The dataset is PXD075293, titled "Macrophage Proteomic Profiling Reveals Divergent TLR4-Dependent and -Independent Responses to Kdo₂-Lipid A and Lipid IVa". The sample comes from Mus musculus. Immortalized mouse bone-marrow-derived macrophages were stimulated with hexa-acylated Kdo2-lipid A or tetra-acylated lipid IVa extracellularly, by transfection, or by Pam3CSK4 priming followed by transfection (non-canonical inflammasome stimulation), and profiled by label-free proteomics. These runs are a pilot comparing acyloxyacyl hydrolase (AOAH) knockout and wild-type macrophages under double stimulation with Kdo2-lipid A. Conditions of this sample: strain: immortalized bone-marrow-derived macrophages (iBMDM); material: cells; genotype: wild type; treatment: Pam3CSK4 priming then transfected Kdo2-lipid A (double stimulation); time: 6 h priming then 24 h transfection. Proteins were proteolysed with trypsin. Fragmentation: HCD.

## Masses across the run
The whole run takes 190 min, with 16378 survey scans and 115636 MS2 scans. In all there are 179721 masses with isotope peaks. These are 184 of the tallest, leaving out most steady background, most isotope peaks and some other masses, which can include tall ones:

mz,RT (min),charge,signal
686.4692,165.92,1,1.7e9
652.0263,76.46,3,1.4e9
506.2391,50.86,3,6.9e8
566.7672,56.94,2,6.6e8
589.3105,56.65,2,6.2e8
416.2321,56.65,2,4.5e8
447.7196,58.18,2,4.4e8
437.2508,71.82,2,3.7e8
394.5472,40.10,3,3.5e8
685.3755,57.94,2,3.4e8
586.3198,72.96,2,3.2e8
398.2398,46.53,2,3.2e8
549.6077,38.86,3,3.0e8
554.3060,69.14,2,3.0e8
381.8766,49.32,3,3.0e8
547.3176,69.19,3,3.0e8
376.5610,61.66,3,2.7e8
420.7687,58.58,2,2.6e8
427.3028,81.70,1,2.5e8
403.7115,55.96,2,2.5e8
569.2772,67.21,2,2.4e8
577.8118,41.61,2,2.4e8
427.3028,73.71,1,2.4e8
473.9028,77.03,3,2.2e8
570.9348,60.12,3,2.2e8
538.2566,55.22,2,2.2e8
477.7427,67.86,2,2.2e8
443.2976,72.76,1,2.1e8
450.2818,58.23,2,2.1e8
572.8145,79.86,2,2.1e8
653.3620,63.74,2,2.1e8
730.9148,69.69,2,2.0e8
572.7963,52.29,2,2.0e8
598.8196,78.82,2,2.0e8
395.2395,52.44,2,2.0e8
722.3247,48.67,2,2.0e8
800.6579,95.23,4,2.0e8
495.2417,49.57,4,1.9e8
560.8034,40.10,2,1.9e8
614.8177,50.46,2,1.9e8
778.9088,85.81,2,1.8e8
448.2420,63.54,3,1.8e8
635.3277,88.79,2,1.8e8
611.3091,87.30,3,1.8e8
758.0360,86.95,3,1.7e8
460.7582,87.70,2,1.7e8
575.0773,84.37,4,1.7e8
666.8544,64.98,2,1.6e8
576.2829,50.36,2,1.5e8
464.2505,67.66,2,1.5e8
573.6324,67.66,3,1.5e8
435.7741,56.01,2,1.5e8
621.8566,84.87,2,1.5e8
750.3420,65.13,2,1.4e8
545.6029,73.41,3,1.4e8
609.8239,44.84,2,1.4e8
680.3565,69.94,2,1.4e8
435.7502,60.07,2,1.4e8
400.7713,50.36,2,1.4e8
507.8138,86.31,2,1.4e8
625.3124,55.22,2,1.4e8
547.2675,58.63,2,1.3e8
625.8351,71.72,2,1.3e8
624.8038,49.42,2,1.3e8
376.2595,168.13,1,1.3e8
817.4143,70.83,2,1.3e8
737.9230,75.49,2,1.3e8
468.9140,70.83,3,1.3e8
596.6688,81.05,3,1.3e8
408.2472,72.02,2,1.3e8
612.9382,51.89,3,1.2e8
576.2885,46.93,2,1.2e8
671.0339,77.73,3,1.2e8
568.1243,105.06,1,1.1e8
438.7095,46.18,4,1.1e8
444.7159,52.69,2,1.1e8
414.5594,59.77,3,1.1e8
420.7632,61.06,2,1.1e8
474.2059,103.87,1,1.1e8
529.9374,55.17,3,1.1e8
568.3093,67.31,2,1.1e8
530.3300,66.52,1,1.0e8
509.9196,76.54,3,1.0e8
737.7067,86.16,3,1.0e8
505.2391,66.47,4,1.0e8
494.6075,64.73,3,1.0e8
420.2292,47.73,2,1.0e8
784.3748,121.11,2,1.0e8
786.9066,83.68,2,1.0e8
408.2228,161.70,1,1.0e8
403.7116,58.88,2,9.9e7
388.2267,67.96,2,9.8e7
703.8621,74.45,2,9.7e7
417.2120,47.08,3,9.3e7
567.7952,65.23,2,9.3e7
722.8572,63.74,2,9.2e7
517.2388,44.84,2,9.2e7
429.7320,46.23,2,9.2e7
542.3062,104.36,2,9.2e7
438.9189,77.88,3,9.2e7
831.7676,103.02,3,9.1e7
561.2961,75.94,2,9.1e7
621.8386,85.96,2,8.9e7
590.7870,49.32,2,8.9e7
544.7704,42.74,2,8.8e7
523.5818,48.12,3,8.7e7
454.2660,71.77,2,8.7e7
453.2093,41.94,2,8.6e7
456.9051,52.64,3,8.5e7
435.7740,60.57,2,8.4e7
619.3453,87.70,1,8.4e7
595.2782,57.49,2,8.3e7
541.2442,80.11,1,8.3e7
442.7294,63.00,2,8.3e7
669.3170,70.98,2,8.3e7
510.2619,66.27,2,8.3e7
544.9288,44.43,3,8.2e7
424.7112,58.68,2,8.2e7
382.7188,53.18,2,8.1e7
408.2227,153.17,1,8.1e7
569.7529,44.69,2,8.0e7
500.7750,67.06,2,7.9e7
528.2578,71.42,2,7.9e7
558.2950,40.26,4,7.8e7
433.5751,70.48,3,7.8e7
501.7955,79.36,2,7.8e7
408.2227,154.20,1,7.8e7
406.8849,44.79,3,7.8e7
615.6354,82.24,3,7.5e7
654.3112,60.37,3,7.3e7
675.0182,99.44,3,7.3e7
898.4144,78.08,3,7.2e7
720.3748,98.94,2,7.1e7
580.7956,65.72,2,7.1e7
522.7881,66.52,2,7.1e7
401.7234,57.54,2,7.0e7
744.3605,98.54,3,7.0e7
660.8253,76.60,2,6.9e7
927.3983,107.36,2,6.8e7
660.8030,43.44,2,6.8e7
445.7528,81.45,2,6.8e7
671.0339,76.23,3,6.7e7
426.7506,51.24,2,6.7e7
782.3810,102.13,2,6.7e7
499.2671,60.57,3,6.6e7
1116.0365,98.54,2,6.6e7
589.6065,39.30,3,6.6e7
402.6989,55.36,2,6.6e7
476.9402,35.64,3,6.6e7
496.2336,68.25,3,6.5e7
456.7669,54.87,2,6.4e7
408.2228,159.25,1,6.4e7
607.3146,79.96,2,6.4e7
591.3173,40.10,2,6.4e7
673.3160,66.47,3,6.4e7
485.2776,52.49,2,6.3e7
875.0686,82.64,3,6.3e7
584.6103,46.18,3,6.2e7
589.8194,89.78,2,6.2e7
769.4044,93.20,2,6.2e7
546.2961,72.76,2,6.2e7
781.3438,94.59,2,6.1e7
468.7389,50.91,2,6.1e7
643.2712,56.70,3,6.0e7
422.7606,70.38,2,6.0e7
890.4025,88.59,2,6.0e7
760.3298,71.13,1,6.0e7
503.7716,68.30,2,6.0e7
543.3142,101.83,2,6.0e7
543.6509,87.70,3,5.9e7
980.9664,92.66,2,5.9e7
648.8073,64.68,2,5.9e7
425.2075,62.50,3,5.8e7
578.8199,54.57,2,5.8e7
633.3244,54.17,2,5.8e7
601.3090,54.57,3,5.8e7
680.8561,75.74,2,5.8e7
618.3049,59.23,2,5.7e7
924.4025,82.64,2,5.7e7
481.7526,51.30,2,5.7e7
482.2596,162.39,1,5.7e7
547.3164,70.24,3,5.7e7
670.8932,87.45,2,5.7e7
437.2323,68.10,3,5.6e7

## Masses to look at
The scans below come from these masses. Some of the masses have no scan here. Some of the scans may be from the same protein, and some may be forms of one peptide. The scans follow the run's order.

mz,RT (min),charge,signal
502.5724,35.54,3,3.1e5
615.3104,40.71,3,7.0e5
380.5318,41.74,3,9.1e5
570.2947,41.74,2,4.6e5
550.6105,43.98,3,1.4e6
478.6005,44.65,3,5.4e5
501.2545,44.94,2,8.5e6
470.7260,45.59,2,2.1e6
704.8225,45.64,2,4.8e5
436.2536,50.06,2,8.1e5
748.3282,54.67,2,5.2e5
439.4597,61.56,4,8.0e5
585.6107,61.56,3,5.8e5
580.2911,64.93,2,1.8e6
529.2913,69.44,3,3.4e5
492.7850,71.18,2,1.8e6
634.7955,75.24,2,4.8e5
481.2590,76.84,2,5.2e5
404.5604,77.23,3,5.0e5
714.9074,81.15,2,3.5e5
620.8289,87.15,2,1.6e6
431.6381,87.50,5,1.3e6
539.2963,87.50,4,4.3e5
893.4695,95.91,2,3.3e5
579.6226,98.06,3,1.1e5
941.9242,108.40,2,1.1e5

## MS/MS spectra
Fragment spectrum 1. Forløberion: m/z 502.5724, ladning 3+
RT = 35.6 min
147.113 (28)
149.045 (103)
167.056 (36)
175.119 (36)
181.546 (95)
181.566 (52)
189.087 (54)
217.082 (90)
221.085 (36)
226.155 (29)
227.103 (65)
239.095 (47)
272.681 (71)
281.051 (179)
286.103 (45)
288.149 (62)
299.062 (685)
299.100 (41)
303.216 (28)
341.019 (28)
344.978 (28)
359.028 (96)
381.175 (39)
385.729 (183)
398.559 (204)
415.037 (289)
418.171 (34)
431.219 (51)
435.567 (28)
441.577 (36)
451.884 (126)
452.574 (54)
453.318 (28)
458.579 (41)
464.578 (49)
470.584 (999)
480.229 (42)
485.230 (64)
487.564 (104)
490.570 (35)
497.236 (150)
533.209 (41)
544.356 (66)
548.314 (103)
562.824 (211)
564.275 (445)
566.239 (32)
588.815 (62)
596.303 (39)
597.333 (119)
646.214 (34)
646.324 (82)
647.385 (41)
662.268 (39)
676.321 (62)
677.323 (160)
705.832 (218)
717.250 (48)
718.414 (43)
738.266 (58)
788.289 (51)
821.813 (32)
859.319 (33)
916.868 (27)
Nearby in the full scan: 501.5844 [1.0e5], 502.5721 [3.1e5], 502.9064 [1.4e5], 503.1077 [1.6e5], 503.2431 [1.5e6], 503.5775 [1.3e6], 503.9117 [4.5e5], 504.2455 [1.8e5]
Candidates, best first:
1) [+57.0215]-PC[+57.0215]SEDAAAVSASKR | 0.40
2) other | 0.60
Ions assigned:
175.119 y1
303.216 y2
548.314 y5
596.303 y12 2+
646.214 b5
647.385 y6
676.321 y13 2+
717.250 b6
718.414 y7
788.289 b7
859.319 b8

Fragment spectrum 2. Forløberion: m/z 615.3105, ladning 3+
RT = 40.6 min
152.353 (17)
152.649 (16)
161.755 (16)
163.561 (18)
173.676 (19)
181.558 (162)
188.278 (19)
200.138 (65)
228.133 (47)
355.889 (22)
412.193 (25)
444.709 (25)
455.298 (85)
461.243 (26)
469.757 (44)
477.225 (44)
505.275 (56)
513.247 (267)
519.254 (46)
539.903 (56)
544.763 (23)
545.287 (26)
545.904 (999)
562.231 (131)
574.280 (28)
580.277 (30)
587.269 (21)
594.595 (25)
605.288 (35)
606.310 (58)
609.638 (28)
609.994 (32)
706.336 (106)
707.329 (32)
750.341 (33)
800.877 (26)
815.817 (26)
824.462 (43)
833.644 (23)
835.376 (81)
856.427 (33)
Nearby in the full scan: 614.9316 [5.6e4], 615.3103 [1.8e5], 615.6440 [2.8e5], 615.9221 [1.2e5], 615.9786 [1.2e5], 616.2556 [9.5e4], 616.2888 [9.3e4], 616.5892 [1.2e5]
Candidates, best first:
1) NLKVPSGQNAETQKTDN | 0.99
Ions assigned:
200.138 a2
228.133 b2
444.709 y8-H2O 2+
455.298 b4
461.243 b9-NH3 2+
469.757 b9 2+
477.225 y4
505.275 b10 2+
605.288 y5
609.638 prec-NH3 3+
706.336 y6
824.462 b8
835.376 y7
856.427 b16 2+

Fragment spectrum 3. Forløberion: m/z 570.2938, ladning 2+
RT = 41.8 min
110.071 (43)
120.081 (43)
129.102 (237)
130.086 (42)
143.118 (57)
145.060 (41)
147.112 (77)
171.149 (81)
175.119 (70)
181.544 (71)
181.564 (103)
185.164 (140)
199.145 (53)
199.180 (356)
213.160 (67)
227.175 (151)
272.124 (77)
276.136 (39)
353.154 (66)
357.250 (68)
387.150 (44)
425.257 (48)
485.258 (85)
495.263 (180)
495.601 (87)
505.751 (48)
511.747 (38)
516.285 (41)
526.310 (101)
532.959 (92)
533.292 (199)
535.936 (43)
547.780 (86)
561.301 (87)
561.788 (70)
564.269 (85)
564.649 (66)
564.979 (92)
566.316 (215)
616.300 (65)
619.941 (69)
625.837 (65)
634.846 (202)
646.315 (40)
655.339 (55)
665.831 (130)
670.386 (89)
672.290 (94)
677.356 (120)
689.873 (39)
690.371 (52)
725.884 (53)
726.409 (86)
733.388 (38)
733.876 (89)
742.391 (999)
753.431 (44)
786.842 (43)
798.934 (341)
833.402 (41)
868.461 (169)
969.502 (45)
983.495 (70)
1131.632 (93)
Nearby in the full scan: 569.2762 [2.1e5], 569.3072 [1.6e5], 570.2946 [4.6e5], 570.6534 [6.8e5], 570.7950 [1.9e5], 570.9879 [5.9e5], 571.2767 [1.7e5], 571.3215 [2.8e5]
Candidates, best first:
1) GVDDQVTHIR | 0.90
Ions assigned:
110.071 imm H
129.102 a2
175.119 y1
272.124 b3
387.150 b4
425.257 y3
526.310 y4
561.788 prec-NH3 2+
753.431 y6
868.461 y7
983.495 y8

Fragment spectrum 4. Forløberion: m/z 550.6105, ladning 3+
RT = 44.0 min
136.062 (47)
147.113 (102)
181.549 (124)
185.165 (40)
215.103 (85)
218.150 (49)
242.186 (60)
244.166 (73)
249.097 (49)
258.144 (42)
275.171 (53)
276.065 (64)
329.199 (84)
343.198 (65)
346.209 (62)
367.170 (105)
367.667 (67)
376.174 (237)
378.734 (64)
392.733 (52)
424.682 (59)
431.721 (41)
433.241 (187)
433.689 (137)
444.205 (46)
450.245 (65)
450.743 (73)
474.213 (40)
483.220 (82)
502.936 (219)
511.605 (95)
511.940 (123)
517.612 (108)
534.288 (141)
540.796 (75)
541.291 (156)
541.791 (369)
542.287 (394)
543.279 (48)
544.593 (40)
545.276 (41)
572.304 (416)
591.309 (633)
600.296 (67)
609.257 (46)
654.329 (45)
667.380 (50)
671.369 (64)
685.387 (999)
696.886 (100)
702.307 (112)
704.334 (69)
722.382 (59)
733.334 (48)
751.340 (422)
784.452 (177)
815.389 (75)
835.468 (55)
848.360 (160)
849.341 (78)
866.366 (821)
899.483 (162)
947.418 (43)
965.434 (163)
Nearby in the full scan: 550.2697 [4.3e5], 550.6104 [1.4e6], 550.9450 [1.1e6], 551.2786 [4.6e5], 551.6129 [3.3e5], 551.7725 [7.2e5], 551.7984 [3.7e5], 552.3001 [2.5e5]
Candidates, best first:
1) LKSDGALVDC[+57.0215]GTSAQK | 0.99
Ions assigned:
147.113 y1
215.103 internal VD
242.186 b2
258.144 y2-NH3
275.171 y2
276.065 internal DC[+57.0215]
343.198 b7 2+
346.209 y3
367.170 y7-H2O 2+
376.174 y7 2+
392.733 b8 2+
424.682 y8-H2O 2+
433.241 y4
433.689 y8 2+
450.245 b9 2+
450.743 b9 2+ isotope
474.213 y9-H2O 2+
483.220 y9 2+
534.288 y5
572.304 b6
591.309 y6
667.380 b7-H2O
685.387 b7
733.334 y7-H2O
751.340 y7
784.452 b8
848.360 y8-H2O
849.341 y8-NH3
866.366 y8
899.483 b9
947.418 y9-H2O
965.434 y9

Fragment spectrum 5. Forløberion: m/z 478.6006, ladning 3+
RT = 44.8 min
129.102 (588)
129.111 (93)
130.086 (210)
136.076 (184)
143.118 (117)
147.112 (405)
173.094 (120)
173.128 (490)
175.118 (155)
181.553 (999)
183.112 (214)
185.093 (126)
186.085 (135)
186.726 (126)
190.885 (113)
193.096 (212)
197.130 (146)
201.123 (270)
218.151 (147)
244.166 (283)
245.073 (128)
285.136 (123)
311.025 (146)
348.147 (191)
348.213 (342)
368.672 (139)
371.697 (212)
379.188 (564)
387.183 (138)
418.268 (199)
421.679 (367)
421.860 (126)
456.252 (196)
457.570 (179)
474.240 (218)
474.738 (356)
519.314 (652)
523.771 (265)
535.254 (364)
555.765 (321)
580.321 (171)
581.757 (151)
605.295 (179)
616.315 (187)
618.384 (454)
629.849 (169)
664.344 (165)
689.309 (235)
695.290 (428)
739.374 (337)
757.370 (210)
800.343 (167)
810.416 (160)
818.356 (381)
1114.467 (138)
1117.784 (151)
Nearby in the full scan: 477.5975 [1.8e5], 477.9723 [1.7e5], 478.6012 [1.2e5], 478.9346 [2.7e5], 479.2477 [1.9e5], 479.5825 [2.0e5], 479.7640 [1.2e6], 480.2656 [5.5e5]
Candidates, best first:
1) [+57.0215]-RIEPADAHVLQK | 0.40
2) RIE[+57.0215]PADAHVLQK | 0.25
3) other | 0.35
Positional isomers that this scan does not fully resolve.
Ions assigned (best match):
129.102 y1-H2O
130.086 y1-NH3
147.112 y1
244.166 y4 2+
348.213 y6 2+
456.252 b3
474.240 b8 2+
523.771 b9 2+
580.321 b10 2+
739.374 b6
810.416 b7

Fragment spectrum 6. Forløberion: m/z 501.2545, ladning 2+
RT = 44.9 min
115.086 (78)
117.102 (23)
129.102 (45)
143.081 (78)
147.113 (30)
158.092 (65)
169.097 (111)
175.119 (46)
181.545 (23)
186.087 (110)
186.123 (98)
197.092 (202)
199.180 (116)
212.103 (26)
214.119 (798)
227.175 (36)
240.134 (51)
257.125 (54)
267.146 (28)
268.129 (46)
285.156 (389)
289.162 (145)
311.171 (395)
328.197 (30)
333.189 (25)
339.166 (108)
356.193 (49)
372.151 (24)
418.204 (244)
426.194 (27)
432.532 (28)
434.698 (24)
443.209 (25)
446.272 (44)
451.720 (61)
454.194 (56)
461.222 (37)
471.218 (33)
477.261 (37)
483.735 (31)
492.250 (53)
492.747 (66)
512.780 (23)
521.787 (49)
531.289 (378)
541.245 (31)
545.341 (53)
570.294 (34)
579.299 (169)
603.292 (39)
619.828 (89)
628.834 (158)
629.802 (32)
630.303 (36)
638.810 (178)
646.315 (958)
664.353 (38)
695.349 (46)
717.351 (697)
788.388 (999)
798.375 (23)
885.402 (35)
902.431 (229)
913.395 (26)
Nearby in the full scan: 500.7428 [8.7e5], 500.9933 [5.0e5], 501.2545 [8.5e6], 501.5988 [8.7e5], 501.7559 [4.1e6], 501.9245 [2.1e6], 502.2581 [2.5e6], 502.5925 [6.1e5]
Candidates, best first:
1) VNAADIENR | 0.99
Ions assigned:
115.086 internal AA-CO
143.081 internal AA
158.092 y1-NH3
175.119 y1
186.087 internal NA
186.123 a2
197.092 b2-NH3
214.119 b2
257.125 internal NAA
267.146 b3-H2O
268.129 b3-NH3
285.156 b3
289.162 y2
328.197 a4
339.166 b4-NH3
356.193 b4
372.151 internal NAAD
418.204 y3
443.209 y8-NH3 2+
451.720 y8 2+
454.194 b5-NH3
471.218 b5
492.250 prec-H2O 2+
531.289 y4
646.315 y5
717.351 y6
788.388 y7
885.402 y8-NH3
902.431 y8

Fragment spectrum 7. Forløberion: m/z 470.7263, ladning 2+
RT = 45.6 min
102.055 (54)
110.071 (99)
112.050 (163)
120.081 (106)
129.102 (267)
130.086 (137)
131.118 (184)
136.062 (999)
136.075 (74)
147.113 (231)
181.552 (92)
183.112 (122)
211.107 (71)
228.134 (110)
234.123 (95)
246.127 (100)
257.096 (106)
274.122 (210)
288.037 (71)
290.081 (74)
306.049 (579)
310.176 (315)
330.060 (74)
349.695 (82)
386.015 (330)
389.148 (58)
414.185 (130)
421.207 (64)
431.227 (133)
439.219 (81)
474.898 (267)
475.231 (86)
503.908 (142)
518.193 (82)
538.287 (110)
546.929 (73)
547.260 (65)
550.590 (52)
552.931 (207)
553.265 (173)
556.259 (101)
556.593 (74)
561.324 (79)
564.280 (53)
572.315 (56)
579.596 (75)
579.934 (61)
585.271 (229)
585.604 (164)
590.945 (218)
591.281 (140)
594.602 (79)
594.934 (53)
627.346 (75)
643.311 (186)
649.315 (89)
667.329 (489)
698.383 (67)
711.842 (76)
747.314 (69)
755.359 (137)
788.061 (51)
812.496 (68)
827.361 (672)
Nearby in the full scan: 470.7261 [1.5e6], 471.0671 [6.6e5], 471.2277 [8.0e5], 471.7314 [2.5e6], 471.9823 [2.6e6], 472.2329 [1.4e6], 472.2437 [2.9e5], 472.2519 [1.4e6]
Candidates, best first:
1) IC[+57.0215]EVEYK | 0.99
Ions assigned:
102.055 imm E
129.102 y1-H2O
130.086 y1-NH3
136.075 imm Y
147.113 y1
246.127 a2
274.122 b2
310.176 y2
389.148 internal C[+57.0215]EV
414.185 y6 2+
421.207 y3-H2O
439.219 y3
518.193 internal C[+57.0215]EVE
538.287 y4
649.315 y5-H2O
667.329 y5
827.361 y6

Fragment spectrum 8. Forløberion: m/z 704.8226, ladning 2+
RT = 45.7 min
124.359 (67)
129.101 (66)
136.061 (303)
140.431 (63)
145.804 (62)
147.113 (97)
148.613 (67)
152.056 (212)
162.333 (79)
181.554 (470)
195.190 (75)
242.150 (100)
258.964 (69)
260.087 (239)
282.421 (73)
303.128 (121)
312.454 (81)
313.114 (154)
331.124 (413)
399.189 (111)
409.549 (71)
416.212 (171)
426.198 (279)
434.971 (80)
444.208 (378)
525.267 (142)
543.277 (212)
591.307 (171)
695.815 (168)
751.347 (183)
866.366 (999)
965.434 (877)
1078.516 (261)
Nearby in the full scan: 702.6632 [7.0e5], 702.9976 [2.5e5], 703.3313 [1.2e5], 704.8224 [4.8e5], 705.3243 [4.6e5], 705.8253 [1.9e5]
Compared with scan 4, the neutral mass is about 241.18 Da lighter. Recurring here: that scan's y1, y6, y8 and y9. Moved by the same mass: scan 4's b6 to 331.124 (b4 here), b7 to 444.208 (b5 here), b8 to 543.277 (b6 here).
Candidates, best first:
1) SDGALVDC[+57.0215]GTSAQK | 0.99
Ions assigned:
129.101 y1-H2O
147.113 y1
242.150 internal GAL
260.087 b3
303.128 a4
313.114 b4-H2O
331.124 b4
416.212 y4-NH3
426.198 b5-H2O
444.208 b5
525.267 b6-H2O
543.277 b6
591.307 y6
695.815 prec-H2O 2+
866.366 y8
965.434 y9
1078.516 y10

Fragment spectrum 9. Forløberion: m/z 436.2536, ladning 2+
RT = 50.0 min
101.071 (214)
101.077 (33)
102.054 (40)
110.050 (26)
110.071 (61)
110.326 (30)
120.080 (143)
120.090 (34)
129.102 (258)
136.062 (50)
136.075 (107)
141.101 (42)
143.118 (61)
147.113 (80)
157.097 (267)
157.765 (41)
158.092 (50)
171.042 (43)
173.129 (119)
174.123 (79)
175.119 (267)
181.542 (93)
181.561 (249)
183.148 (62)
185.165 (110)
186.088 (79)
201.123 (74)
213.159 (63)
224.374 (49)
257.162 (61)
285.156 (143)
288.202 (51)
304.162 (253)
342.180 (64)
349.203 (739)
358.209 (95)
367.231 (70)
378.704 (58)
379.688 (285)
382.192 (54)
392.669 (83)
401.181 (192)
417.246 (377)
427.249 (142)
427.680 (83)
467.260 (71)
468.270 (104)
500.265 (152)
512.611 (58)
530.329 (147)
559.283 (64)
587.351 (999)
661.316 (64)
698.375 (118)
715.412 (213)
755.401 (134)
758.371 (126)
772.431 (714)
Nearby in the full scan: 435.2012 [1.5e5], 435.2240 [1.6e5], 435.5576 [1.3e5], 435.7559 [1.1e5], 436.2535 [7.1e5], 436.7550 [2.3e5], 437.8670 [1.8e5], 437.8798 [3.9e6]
Candidates, best first:
1) VGQGLIER | 0.99
Ions assigned:
101.071 imm Q
102.054 imm E
129.102 a2
157.097 b2
158.092 y1-NH3
175.119 y1
186.088 internal GQ
257.162 a3
285.156 b3
304.162 y2
342.180 b4
349.203 y6-H2O 2+
358.209 y6 2+
417.246 y3
427.249 prec-H2O 2+
530.329 y4
587.351 y5
698.375 y6-NH3
715.412 y6
755.401 y7-NH3
772.431 y7

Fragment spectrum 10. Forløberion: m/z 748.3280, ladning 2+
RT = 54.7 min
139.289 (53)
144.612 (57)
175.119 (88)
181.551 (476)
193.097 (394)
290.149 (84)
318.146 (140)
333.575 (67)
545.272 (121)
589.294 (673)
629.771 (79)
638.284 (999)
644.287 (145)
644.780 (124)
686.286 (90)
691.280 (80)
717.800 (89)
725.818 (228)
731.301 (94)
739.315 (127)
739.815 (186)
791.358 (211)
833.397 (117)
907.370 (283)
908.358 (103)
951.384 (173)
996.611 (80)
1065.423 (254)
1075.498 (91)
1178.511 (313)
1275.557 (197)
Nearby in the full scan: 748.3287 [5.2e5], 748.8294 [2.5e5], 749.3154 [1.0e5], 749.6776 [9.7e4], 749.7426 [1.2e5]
Candidates, best first:
1) [+57.0215]-YPLNC[+57.0215]SDPTSER | 0.85
2) other | 0.15
Ions assigned:
175.119 y1
193.097 a1
290.149 a2
318.146 b2
545.272 b4
589.294 y5
629.771 y11-NH3 2+
638.284 y11 2+
739.315 prec-H2O 2+
739.815 prec-NH3 2+
791.358 y7
907.370 b7
951.384 y8
1065.423 y9
1178.511 y10
1275.557 y11

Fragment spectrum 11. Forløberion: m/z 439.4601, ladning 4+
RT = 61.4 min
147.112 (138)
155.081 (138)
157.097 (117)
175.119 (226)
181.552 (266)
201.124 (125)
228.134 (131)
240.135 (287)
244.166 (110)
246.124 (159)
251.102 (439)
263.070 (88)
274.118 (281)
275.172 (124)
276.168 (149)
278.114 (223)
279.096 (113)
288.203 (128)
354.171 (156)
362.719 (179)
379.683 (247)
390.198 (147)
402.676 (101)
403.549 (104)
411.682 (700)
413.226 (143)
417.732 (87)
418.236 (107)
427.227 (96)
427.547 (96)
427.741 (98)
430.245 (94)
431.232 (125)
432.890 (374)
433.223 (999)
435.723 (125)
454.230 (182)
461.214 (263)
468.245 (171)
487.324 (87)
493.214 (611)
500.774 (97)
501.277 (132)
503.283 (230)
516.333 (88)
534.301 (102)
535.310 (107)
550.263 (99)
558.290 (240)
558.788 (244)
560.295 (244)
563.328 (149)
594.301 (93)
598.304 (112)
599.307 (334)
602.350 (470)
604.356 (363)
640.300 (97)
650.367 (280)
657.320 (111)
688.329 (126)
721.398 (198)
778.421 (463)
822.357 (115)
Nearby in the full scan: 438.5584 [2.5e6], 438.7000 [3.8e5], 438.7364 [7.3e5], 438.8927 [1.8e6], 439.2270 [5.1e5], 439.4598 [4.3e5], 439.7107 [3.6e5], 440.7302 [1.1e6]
Candidates, best first:
1) EKEVGNLYDM[+15.9949]FHTR | 0.99
Ions assigned:
175.119 y1
240.135 b2-H2O
276.168 y2
354.171 y5 2+
379.683 y6-CH4SO 2+
402.676 y6-H2O 2+
411.682 y6 2+
413.226 y3
461.214 y7-CH4SO 2+
468.245 b4-H2O
493.214 y7 2+
560.295 y4
640.300 b6-NH3
657.320 b6
822.357 y6

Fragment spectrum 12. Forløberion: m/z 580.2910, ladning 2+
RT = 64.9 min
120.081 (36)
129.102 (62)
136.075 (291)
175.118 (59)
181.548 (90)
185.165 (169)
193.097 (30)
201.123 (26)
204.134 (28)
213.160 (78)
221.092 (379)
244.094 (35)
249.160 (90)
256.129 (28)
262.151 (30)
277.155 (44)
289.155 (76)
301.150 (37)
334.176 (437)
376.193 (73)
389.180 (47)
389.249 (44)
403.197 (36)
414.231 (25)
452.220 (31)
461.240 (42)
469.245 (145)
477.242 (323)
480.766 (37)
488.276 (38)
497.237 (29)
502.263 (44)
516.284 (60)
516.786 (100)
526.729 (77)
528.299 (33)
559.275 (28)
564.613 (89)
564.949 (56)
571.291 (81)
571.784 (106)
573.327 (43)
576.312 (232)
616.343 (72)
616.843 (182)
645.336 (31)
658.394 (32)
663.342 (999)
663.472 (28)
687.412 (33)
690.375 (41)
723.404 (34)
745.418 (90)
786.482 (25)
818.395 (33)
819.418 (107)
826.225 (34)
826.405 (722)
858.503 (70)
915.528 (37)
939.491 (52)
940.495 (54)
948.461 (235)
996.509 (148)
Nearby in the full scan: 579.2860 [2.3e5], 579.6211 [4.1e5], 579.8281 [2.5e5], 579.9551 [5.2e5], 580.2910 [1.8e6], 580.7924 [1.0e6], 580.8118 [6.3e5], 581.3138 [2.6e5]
Candidates, best first:
1) YGLYSVTNSR | 0.99
Ions assigned:
136.075 imm Y
175.118 y1
193.097 a2
201.123 internal VT
221.092 b2
249.160 internal LY-CO
262.151 y2
277.155 internal LY
334.176 b3
376.193 y3
461.240 y8-H2O 2+
469.245 a4
477.242 y4
497.237 b4
571.291 prec-H2O 2+
576.312 y5
645.336 y6-H2O
663.342 y6
826.405 y7
939.491 y8
940.495 y8 isotope
996.509 y9

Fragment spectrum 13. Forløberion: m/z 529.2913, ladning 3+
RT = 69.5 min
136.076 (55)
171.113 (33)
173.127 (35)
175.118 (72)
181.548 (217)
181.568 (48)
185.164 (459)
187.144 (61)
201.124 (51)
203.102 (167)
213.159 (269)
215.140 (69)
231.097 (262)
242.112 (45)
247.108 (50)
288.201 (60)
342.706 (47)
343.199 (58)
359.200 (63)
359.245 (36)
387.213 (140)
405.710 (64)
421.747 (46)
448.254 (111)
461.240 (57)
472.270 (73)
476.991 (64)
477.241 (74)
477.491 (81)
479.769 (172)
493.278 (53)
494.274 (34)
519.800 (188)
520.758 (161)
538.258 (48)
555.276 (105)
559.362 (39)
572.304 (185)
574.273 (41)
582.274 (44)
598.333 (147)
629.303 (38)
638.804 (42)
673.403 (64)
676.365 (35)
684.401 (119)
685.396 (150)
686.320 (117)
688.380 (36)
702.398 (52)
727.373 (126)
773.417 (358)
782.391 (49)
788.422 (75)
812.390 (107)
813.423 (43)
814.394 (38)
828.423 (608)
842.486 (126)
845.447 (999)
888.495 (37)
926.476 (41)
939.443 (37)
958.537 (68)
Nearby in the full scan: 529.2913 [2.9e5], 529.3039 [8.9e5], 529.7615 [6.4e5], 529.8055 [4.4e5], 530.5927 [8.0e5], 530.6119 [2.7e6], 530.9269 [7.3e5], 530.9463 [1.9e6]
Candidates, best first:
1) KVETNLQPEVPGFK | 0.90
Ions assigned:
343.199 b6 2+
387.213 y7 2+
448.254 y4
555.276 b5-NH3
572.304 b5
676.365 y6
685.396 b6
773.417 y7

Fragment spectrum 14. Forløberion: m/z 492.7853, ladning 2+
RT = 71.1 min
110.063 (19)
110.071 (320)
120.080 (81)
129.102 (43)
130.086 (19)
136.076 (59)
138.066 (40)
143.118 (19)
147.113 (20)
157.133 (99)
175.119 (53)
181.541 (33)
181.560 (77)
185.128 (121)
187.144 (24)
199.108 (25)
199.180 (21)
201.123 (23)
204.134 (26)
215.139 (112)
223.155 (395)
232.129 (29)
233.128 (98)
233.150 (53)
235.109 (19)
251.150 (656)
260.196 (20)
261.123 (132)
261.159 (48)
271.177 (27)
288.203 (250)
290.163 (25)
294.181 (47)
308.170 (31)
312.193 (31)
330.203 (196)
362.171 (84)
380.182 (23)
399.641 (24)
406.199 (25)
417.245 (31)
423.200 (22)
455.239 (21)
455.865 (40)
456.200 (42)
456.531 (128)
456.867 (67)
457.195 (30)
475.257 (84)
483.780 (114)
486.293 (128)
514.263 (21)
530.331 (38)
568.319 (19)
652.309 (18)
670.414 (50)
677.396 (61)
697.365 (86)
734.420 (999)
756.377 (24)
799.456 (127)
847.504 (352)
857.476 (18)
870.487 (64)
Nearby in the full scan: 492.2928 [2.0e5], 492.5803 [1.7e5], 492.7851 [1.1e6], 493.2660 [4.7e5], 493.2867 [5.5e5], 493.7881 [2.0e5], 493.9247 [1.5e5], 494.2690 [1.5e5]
Candidates, best first:
1) HLGFIEIR | 0.99
Ions assigned:
110.071 imm H
120.080 imm F
175.119 y1
223.155 a2
251.150 b2
261.159 internal FI
271.177 y2-NH3
288.203 y2
290.163 b3-H2O
308.170 b3
417.245 y3
455.239 b4
483.780 prec-H2O 2+
530.331 y4
568.319 b5
677.396 y5
697.365 b6
734.420 y6
847.504 y7

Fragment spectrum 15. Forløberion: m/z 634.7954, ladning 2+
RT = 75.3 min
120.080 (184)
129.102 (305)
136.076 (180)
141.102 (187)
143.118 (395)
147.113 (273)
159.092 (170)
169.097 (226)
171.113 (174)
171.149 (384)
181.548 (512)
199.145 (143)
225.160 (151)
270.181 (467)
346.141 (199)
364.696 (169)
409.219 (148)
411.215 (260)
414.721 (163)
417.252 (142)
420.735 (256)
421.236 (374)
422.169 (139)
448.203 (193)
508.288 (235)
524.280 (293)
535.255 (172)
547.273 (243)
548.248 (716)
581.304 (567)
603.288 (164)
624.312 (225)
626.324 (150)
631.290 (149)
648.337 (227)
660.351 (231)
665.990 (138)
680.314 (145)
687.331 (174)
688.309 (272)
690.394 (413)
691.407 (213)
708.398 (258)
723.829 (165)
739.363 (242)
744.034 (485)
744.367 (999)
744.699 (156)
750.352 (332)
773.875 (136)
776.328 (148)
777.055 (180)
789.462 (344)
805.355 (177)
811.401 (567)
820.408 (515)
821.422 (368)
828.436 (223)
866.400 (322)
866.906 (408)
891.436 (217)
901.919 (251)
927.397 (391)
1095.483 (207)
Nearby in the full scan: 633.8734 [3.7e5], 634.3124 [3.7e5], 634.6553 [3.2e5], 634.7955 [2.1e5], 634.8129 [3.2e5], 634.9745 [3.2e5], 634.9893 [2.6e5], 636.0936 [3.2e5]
Candidates, best first:
1) GGDEVYLLC[+57.0215]DK | 0.90
Ions assigned:
129.102 y1-H2O
136.076 imm Y
147.113 y1
422.169 y3
535.255 y4
648.337 y5
811.401 y6

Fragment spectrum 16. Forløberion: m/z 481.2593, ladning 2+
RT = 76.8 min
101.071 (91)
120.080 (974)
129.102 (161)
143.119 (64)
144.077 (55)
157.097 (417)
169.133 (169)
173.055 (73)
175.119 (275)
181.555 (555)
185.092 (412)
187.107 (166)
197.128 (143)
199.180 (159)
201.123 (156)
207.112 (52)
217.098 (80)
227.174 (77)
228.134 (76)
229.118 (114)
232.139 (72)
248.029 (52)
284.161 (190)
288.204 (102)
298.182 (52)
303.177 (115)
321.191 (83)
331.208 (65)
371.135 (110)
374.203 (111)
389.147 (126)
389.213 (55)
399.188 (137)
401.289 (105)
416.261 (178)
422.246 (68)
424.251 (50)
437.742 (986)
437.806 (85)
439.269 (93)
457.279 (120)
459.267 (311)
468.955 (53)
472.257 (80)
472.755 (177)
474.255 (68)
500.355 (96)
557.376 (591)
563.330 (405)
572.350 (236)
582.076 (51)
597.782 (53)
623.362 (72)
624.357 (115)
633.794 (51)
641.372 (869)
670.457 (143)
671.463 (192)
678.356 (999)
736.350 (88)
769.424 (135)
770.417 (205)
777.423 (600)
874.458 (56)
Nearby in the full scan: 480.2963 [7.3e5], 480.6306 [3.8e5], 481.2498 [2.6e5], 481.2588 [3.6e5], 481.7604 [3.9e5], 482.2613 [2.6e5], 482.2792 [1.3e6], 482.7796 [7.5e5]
Candidates, best first:
1) SPVDFLQR | 0.99
Ions assigned:
101.071 imm Q
120.080 imm F
157.097 a2
169.133 internal PV-CO
175.119 y1
185.092 b2
197.128 internal PV
284.161 b3
303.177 y2
389.213 y6 2+
399.188 b4
416.261 y3
437.742 y7 2+
472.257 prec-H2O 2+
563.330 y4
678.356 y5
777.423 y6

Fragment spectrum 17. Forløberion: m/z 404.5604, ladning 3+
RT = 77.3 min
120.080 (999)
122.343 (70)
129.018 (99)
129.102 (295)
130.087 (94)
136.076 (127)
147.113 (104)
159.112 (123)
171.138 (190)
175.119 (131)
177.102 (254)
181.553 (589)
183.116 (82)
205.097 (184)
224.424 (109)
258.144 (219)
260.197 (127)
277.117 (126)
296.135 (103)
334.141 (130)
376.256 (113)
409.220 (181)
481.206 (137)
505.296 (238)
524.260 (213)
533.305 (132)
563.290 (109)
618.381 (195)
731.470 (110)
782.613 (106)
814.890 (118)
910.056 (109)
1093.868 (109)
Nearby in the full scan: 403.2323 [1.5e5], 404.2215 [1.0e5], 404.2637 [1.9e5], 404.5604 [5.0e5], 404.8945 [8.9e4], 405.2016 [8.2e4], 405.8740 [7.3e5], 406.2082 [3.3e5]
Candidates, best first:
1) FGFEIIETKK | 0.95
Ions assigned:
120.080 imm F
129.102 y1-H2O
130.087 y1-NH3
147.113 y1
177.102 a2
205.097 b2
277.117 internal FE
334.141 internal GFE
376.256 y3
481.206 b4
505.296 y4
618.381 y5
731.470 y6

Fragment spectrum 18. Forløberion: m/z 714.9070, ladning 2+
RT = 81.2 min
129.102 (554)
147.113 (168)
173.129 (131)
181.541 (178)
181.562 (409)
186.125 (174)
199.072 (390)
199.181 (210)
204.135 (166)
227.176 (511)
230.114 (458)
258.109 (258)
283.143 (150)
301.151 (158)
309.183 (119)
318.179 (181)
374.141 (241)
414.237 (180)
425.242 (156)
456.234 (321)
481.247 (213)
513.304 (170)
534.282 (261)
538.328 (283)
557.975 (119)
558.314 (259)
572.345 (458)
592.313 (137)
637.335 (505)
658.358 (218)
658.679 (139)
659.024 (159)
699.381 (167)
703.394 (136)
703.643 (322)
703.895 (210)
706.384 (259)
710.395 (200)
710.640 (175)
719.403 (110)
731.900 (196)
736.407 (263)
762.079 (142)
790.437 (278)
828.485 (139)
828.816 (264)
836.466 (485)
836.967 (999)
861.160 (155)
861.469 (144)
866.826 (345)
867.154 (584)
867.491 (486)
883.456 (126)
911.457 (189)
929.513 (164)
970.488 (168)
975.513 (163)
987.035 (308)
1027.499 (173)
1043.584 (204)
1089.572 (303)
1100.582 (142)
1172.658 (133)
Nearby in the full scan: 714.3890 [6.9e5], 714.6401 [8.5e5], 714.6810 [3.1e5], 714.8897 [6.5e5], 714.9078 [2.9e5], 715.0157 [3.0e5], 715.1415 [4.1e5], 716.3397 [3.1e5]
Candidates, best first:
1) LLINNAATLGDVSK | 0.90
Ions assigned:
129.102 y1-H2O
147.113 y1
199.181 a2
227.176 b2
658.358 y13 2+
706.384 prec-NH3 2+
719.403 y7
790.437 y8
861.469 y9
975.513 y10
1089.572 y11

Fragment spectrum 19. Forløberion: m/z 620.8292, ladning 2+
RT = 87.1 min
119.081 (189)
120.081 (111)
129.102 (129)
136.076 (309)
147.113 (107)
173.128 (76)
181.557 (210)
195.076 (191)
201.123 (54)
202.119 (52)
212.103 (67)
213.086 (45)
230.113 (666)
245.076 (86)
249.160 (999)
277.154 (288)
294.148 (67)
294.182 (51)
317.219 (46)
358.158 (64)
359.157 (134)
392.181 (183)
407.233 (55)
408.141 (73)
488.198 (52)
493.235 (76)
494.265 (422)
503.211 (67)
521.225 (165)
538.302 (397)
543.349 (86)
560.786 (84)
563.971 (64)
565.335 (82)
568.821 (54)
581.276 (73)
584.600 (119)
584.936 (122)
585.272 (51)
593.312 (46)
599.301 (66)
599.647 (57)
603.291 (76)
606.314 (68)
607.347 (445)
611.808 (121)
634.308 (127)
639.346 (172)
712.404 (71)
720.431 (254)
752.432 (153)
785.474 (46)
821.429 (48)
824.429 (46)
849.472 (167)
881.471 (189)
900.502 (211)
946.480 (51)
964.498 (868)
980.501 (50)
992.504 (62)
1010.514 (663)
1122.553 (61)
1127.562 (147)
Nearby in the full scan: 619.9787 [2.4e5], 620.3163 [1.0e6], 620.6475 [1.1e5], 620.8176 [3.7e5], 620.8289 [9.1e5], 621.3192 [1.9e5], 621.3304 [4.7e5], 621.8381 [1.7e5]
Candidates, best first:
1) LYDEIISLM[+15.9949]K | 0.99
Ions assigned:
129.102 y1-H2O
136.076 imm Y
147.113 y1
173.128 internal IS-CO
201.123 internal IS
245.076 internal DE
249.160 a2
277.154 b2
294.148 y2
358.158 internal DEI
392.181 b3
407.233 y3
408.141 internal YDE
494.265 y4
503.211 b4-H2O
521.225 b4
543.349 y5-CH4SO
606.314 a5
607.347 y5
634.308 b5
720.431 y6
785.474 y7-CH4SO
849.472 y7
900.502 y8-CH4SO
964.498 y8
1127.562 y9

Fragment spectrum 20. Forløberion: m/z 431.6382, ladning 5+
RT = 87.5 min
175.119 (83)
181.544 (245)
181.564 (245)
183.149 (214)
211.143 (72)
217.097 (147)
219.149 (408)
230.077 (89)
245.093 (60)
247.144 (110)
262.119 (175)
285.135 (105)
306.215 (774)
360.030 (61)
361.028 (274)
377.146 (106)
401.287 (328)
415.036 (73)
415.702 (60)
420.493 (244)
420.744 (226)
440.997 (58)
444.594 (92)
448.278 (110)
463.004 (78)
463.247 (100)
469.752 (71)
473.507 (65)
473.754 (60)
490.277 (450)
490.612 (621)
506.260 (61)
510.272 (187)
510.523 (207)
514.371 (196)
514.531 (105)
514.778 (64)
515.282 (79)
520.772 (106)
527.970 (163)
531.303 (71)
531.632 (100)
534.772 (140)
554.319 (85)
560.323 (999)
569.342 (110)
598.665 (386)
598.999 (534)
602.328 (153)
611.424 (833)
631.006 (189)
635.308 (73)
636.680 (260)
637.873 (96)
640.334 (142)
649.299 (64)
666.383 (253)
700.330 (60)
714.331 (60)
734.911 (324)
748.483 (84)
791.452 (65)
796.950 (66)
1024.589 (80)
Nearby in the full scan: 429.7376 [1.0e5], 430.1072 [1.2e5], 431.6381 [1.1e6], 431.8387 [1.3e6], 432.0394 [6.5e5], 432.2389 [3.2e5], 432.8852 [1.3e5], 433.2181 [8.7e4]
Candidates, best first:
1) VFNDPIHGHIEFHPLLIR | 0.99
Ions assigned:
175.119 y1
183.149 internal PI-CO
211.143 internal PI
219.149 a2
230.077 internal ND
247.144 b2
262.119 internal FN
285.135 internal FH
306.215 y5 2+
377.146 internal FND
401.287 y3
444.594 y11 3+
448.278 y7 2+
490.277 y12 3+
490.612 y12 3+ isotope
514.371 y4
527.970 y13 3+
560.323 y14 3+
569.342 y9 2+
598.665 y15 3+
598.999 y15 3+ isotope
611.424 y5
636.680 y16 3+
637.873 y10 2+
666.383 y11 2+
734.911 y12 2+
748.483 y6
791.452 y13 2+
1024.589 y8

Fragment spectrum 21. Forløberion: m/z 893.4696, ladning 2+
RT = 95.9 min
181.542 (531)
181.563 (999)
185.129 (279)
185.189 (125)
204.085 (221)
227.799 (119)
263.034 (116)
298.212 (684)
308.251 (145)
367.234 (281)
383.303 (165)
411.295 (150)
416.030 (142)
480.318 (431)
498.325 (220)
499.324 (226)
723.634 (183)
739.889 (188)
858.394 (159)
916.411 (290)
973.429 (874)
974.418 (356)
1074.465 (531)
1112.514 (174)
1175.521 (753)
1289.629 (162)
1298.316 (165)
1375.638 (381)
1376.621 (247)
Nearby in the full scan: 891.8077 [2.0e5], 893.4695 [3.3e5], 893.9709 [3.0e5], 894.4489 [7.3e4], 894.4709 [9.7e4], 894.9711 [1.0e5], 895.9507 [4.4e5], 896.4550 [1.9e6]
Candidates, best first:
1) LALLSLTTGGTAEM[+15.9949]YTK | 0.99
Ions assigned:
185.129 b2
298.212 b3
383.303 a4
411.295 b4
480.318 b5-H2O
498.325 b5
916.411 y8
973.429 y9
1074.465 y10
1175.521 y11
1375.638 y13

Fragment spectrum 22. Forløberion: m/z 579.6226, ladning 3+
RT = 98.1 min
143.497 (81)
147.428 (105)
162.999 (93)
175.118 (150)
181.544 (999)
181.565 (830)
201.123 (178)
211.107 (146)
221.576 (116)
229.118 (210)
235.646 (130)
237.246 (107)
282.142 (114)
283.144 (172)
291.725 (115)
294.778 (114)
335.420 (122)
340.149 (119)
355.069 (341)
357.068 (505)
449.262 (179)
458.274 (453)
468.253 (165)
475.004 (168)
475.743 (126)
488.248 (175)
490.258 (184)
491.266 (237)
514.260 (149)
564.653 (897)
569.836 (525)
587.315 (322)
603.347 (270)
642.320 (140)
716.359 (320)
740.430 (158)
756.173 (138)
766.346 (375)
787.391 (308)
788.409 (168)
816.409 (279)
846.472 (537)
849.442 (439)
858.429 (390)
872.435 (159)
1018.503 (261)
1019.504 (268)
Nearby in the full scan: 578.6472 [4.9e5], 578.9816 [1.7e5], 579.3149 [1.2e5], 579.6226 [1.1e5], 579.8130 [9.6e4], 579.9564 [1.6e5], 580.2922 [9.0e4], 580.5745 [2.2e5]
Candidates, best first:
1) DM[+15.9949]LYQVLAAEEPSVR | 0.98
Ions assigned:
175.118 y1
458.274 y4
587.315 y5
716.359 y6
766.346 b6
787.391 y7
858.429 y8

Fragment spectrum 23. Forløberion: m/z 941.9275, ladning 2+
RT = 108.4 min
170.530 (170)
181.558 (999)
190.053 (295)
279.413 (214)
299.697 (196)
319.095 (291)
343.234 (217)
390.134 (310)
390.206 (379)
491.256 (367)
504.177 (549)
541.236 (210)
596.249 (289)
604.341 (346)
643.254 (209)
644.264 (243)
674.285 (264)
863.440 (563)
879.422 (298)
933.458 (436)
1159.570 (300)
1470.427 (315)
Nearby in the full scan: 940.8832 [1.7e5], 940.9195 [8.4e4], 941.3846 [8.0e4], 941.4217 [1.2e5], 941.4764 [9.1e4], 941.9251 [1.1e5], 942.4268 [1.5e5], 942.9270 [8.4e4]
Candidates, best first:
1) M[+15.9949]EADGLGC[+57.0215]AVC[+57.0215]VLTGASR | 0.60
2) other | 0.40
Ions assigned:
390.206 y4
491.256 y5
604.341 y6
863.440 y8

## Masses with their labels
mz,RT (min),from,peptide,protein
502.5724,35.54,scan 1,[+57.0215]-PC[+57.0215]SEDAAAVSASKR (only a guess),"Dut, if the peptide is right"
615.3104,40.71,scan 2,NLKVPSGQNAETQKTDN,Naa50
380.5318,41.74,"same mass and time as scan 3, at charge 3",GVDDQVTHIR,a variant or close relative of Ptpn6
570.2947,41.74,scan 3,GVDDQVTHIR,a variant or close relative of Ptpn6
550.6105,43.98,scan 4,LKSDGALVDC[+57.0215]GTSAQK,Spr
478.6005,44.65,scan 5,[+57.0215]-RIEPADAHVLQK (only a guess),"Naa50, if the peptide is right"
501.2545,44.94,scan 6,VNAADIENR,Ptpn6
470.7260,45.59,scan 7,IC[+57.0215]EVEYK,Samhd1
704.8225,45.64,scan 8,SDGALVDC[+57.0215]GTSAQK,Spr
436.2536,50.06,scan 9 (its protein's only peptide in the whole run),VGQGLIER,Trappc6b (rests on one peptide)
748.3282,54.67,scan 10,[+57.0215]-YPLNC[+57.0215]SDPTSER,Ptpn6
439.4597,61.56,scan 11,EKEVGNLYDM[+15.9949]FHTR,Samhd1
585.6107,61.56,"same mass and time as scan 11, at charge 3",EKEVGNLYDM[+15.9949]FHTR,Samhd1
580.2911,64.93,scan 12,YGLYSVTNSR,Ptpn6
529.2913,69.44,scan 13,KVETNLQPEVPGFK,Nol11
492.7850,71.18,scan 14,HLGFIEIR,Luc7l2
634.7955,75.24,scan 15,GGDEVYLLC[+57.0215]DK,Nfkb2
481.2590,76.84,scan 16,SPVDFLQR,Efl1
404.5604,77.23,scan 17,FGFEIIETKK,Naa50
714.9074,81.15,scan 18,LLINNAATLGDVSK,Spr
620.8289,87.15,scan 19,LYDEIISLM[+15.9949]K,Lipa
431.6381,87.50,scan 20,VFNDPIHGHIEFHPLLIR,Samhd1
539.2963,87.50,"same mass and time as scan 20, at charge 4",VFNDPIHGHIEFHPLLIR,Samhd1
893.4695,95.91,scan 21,LALLSLTTGGTAEM[+15.9949]YTK,Nqo2
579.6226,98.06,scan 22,DM[+15.9949]LYQVLAAEEPSVR,Spr
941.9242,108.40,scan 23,M[+15.9949]EADGLGC[+57.0215]AVC[+57.0215]VLTGASR (uncertain),"Spr, if the peptide is right"

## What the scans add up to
- Scans 2 and 17: 2 peptides of N-alpha-acetyltransferase 50 (Naa50, Q6PGB6). These scans cover residues 127-136 and 153-169 of its 169 residues. Scan 5 may belong here too.
- Scans 3, 6, 10 and 12: 4 peptides of Tyrosine-protein phosphatase non-receptor type 6 (Ptpn6, P29351) or of its close relatives.
- Scans 4, 8, 18 and 22: 4 peptides of Sepiapterin reductase (Spr, Q64105). These scans cover residues 97-110, 179-193 and 226-241 of its 261 residues. Scan 23 may belong here too.
- Scans 7, 11 and 20: 3 peptides of Deoxynucleoside triphosphate triphosphohydrolase SAMHD1 (Samhd1, Q60710). These scans cover residues 149-166, 372-378 and 396-409 of its 658 residues.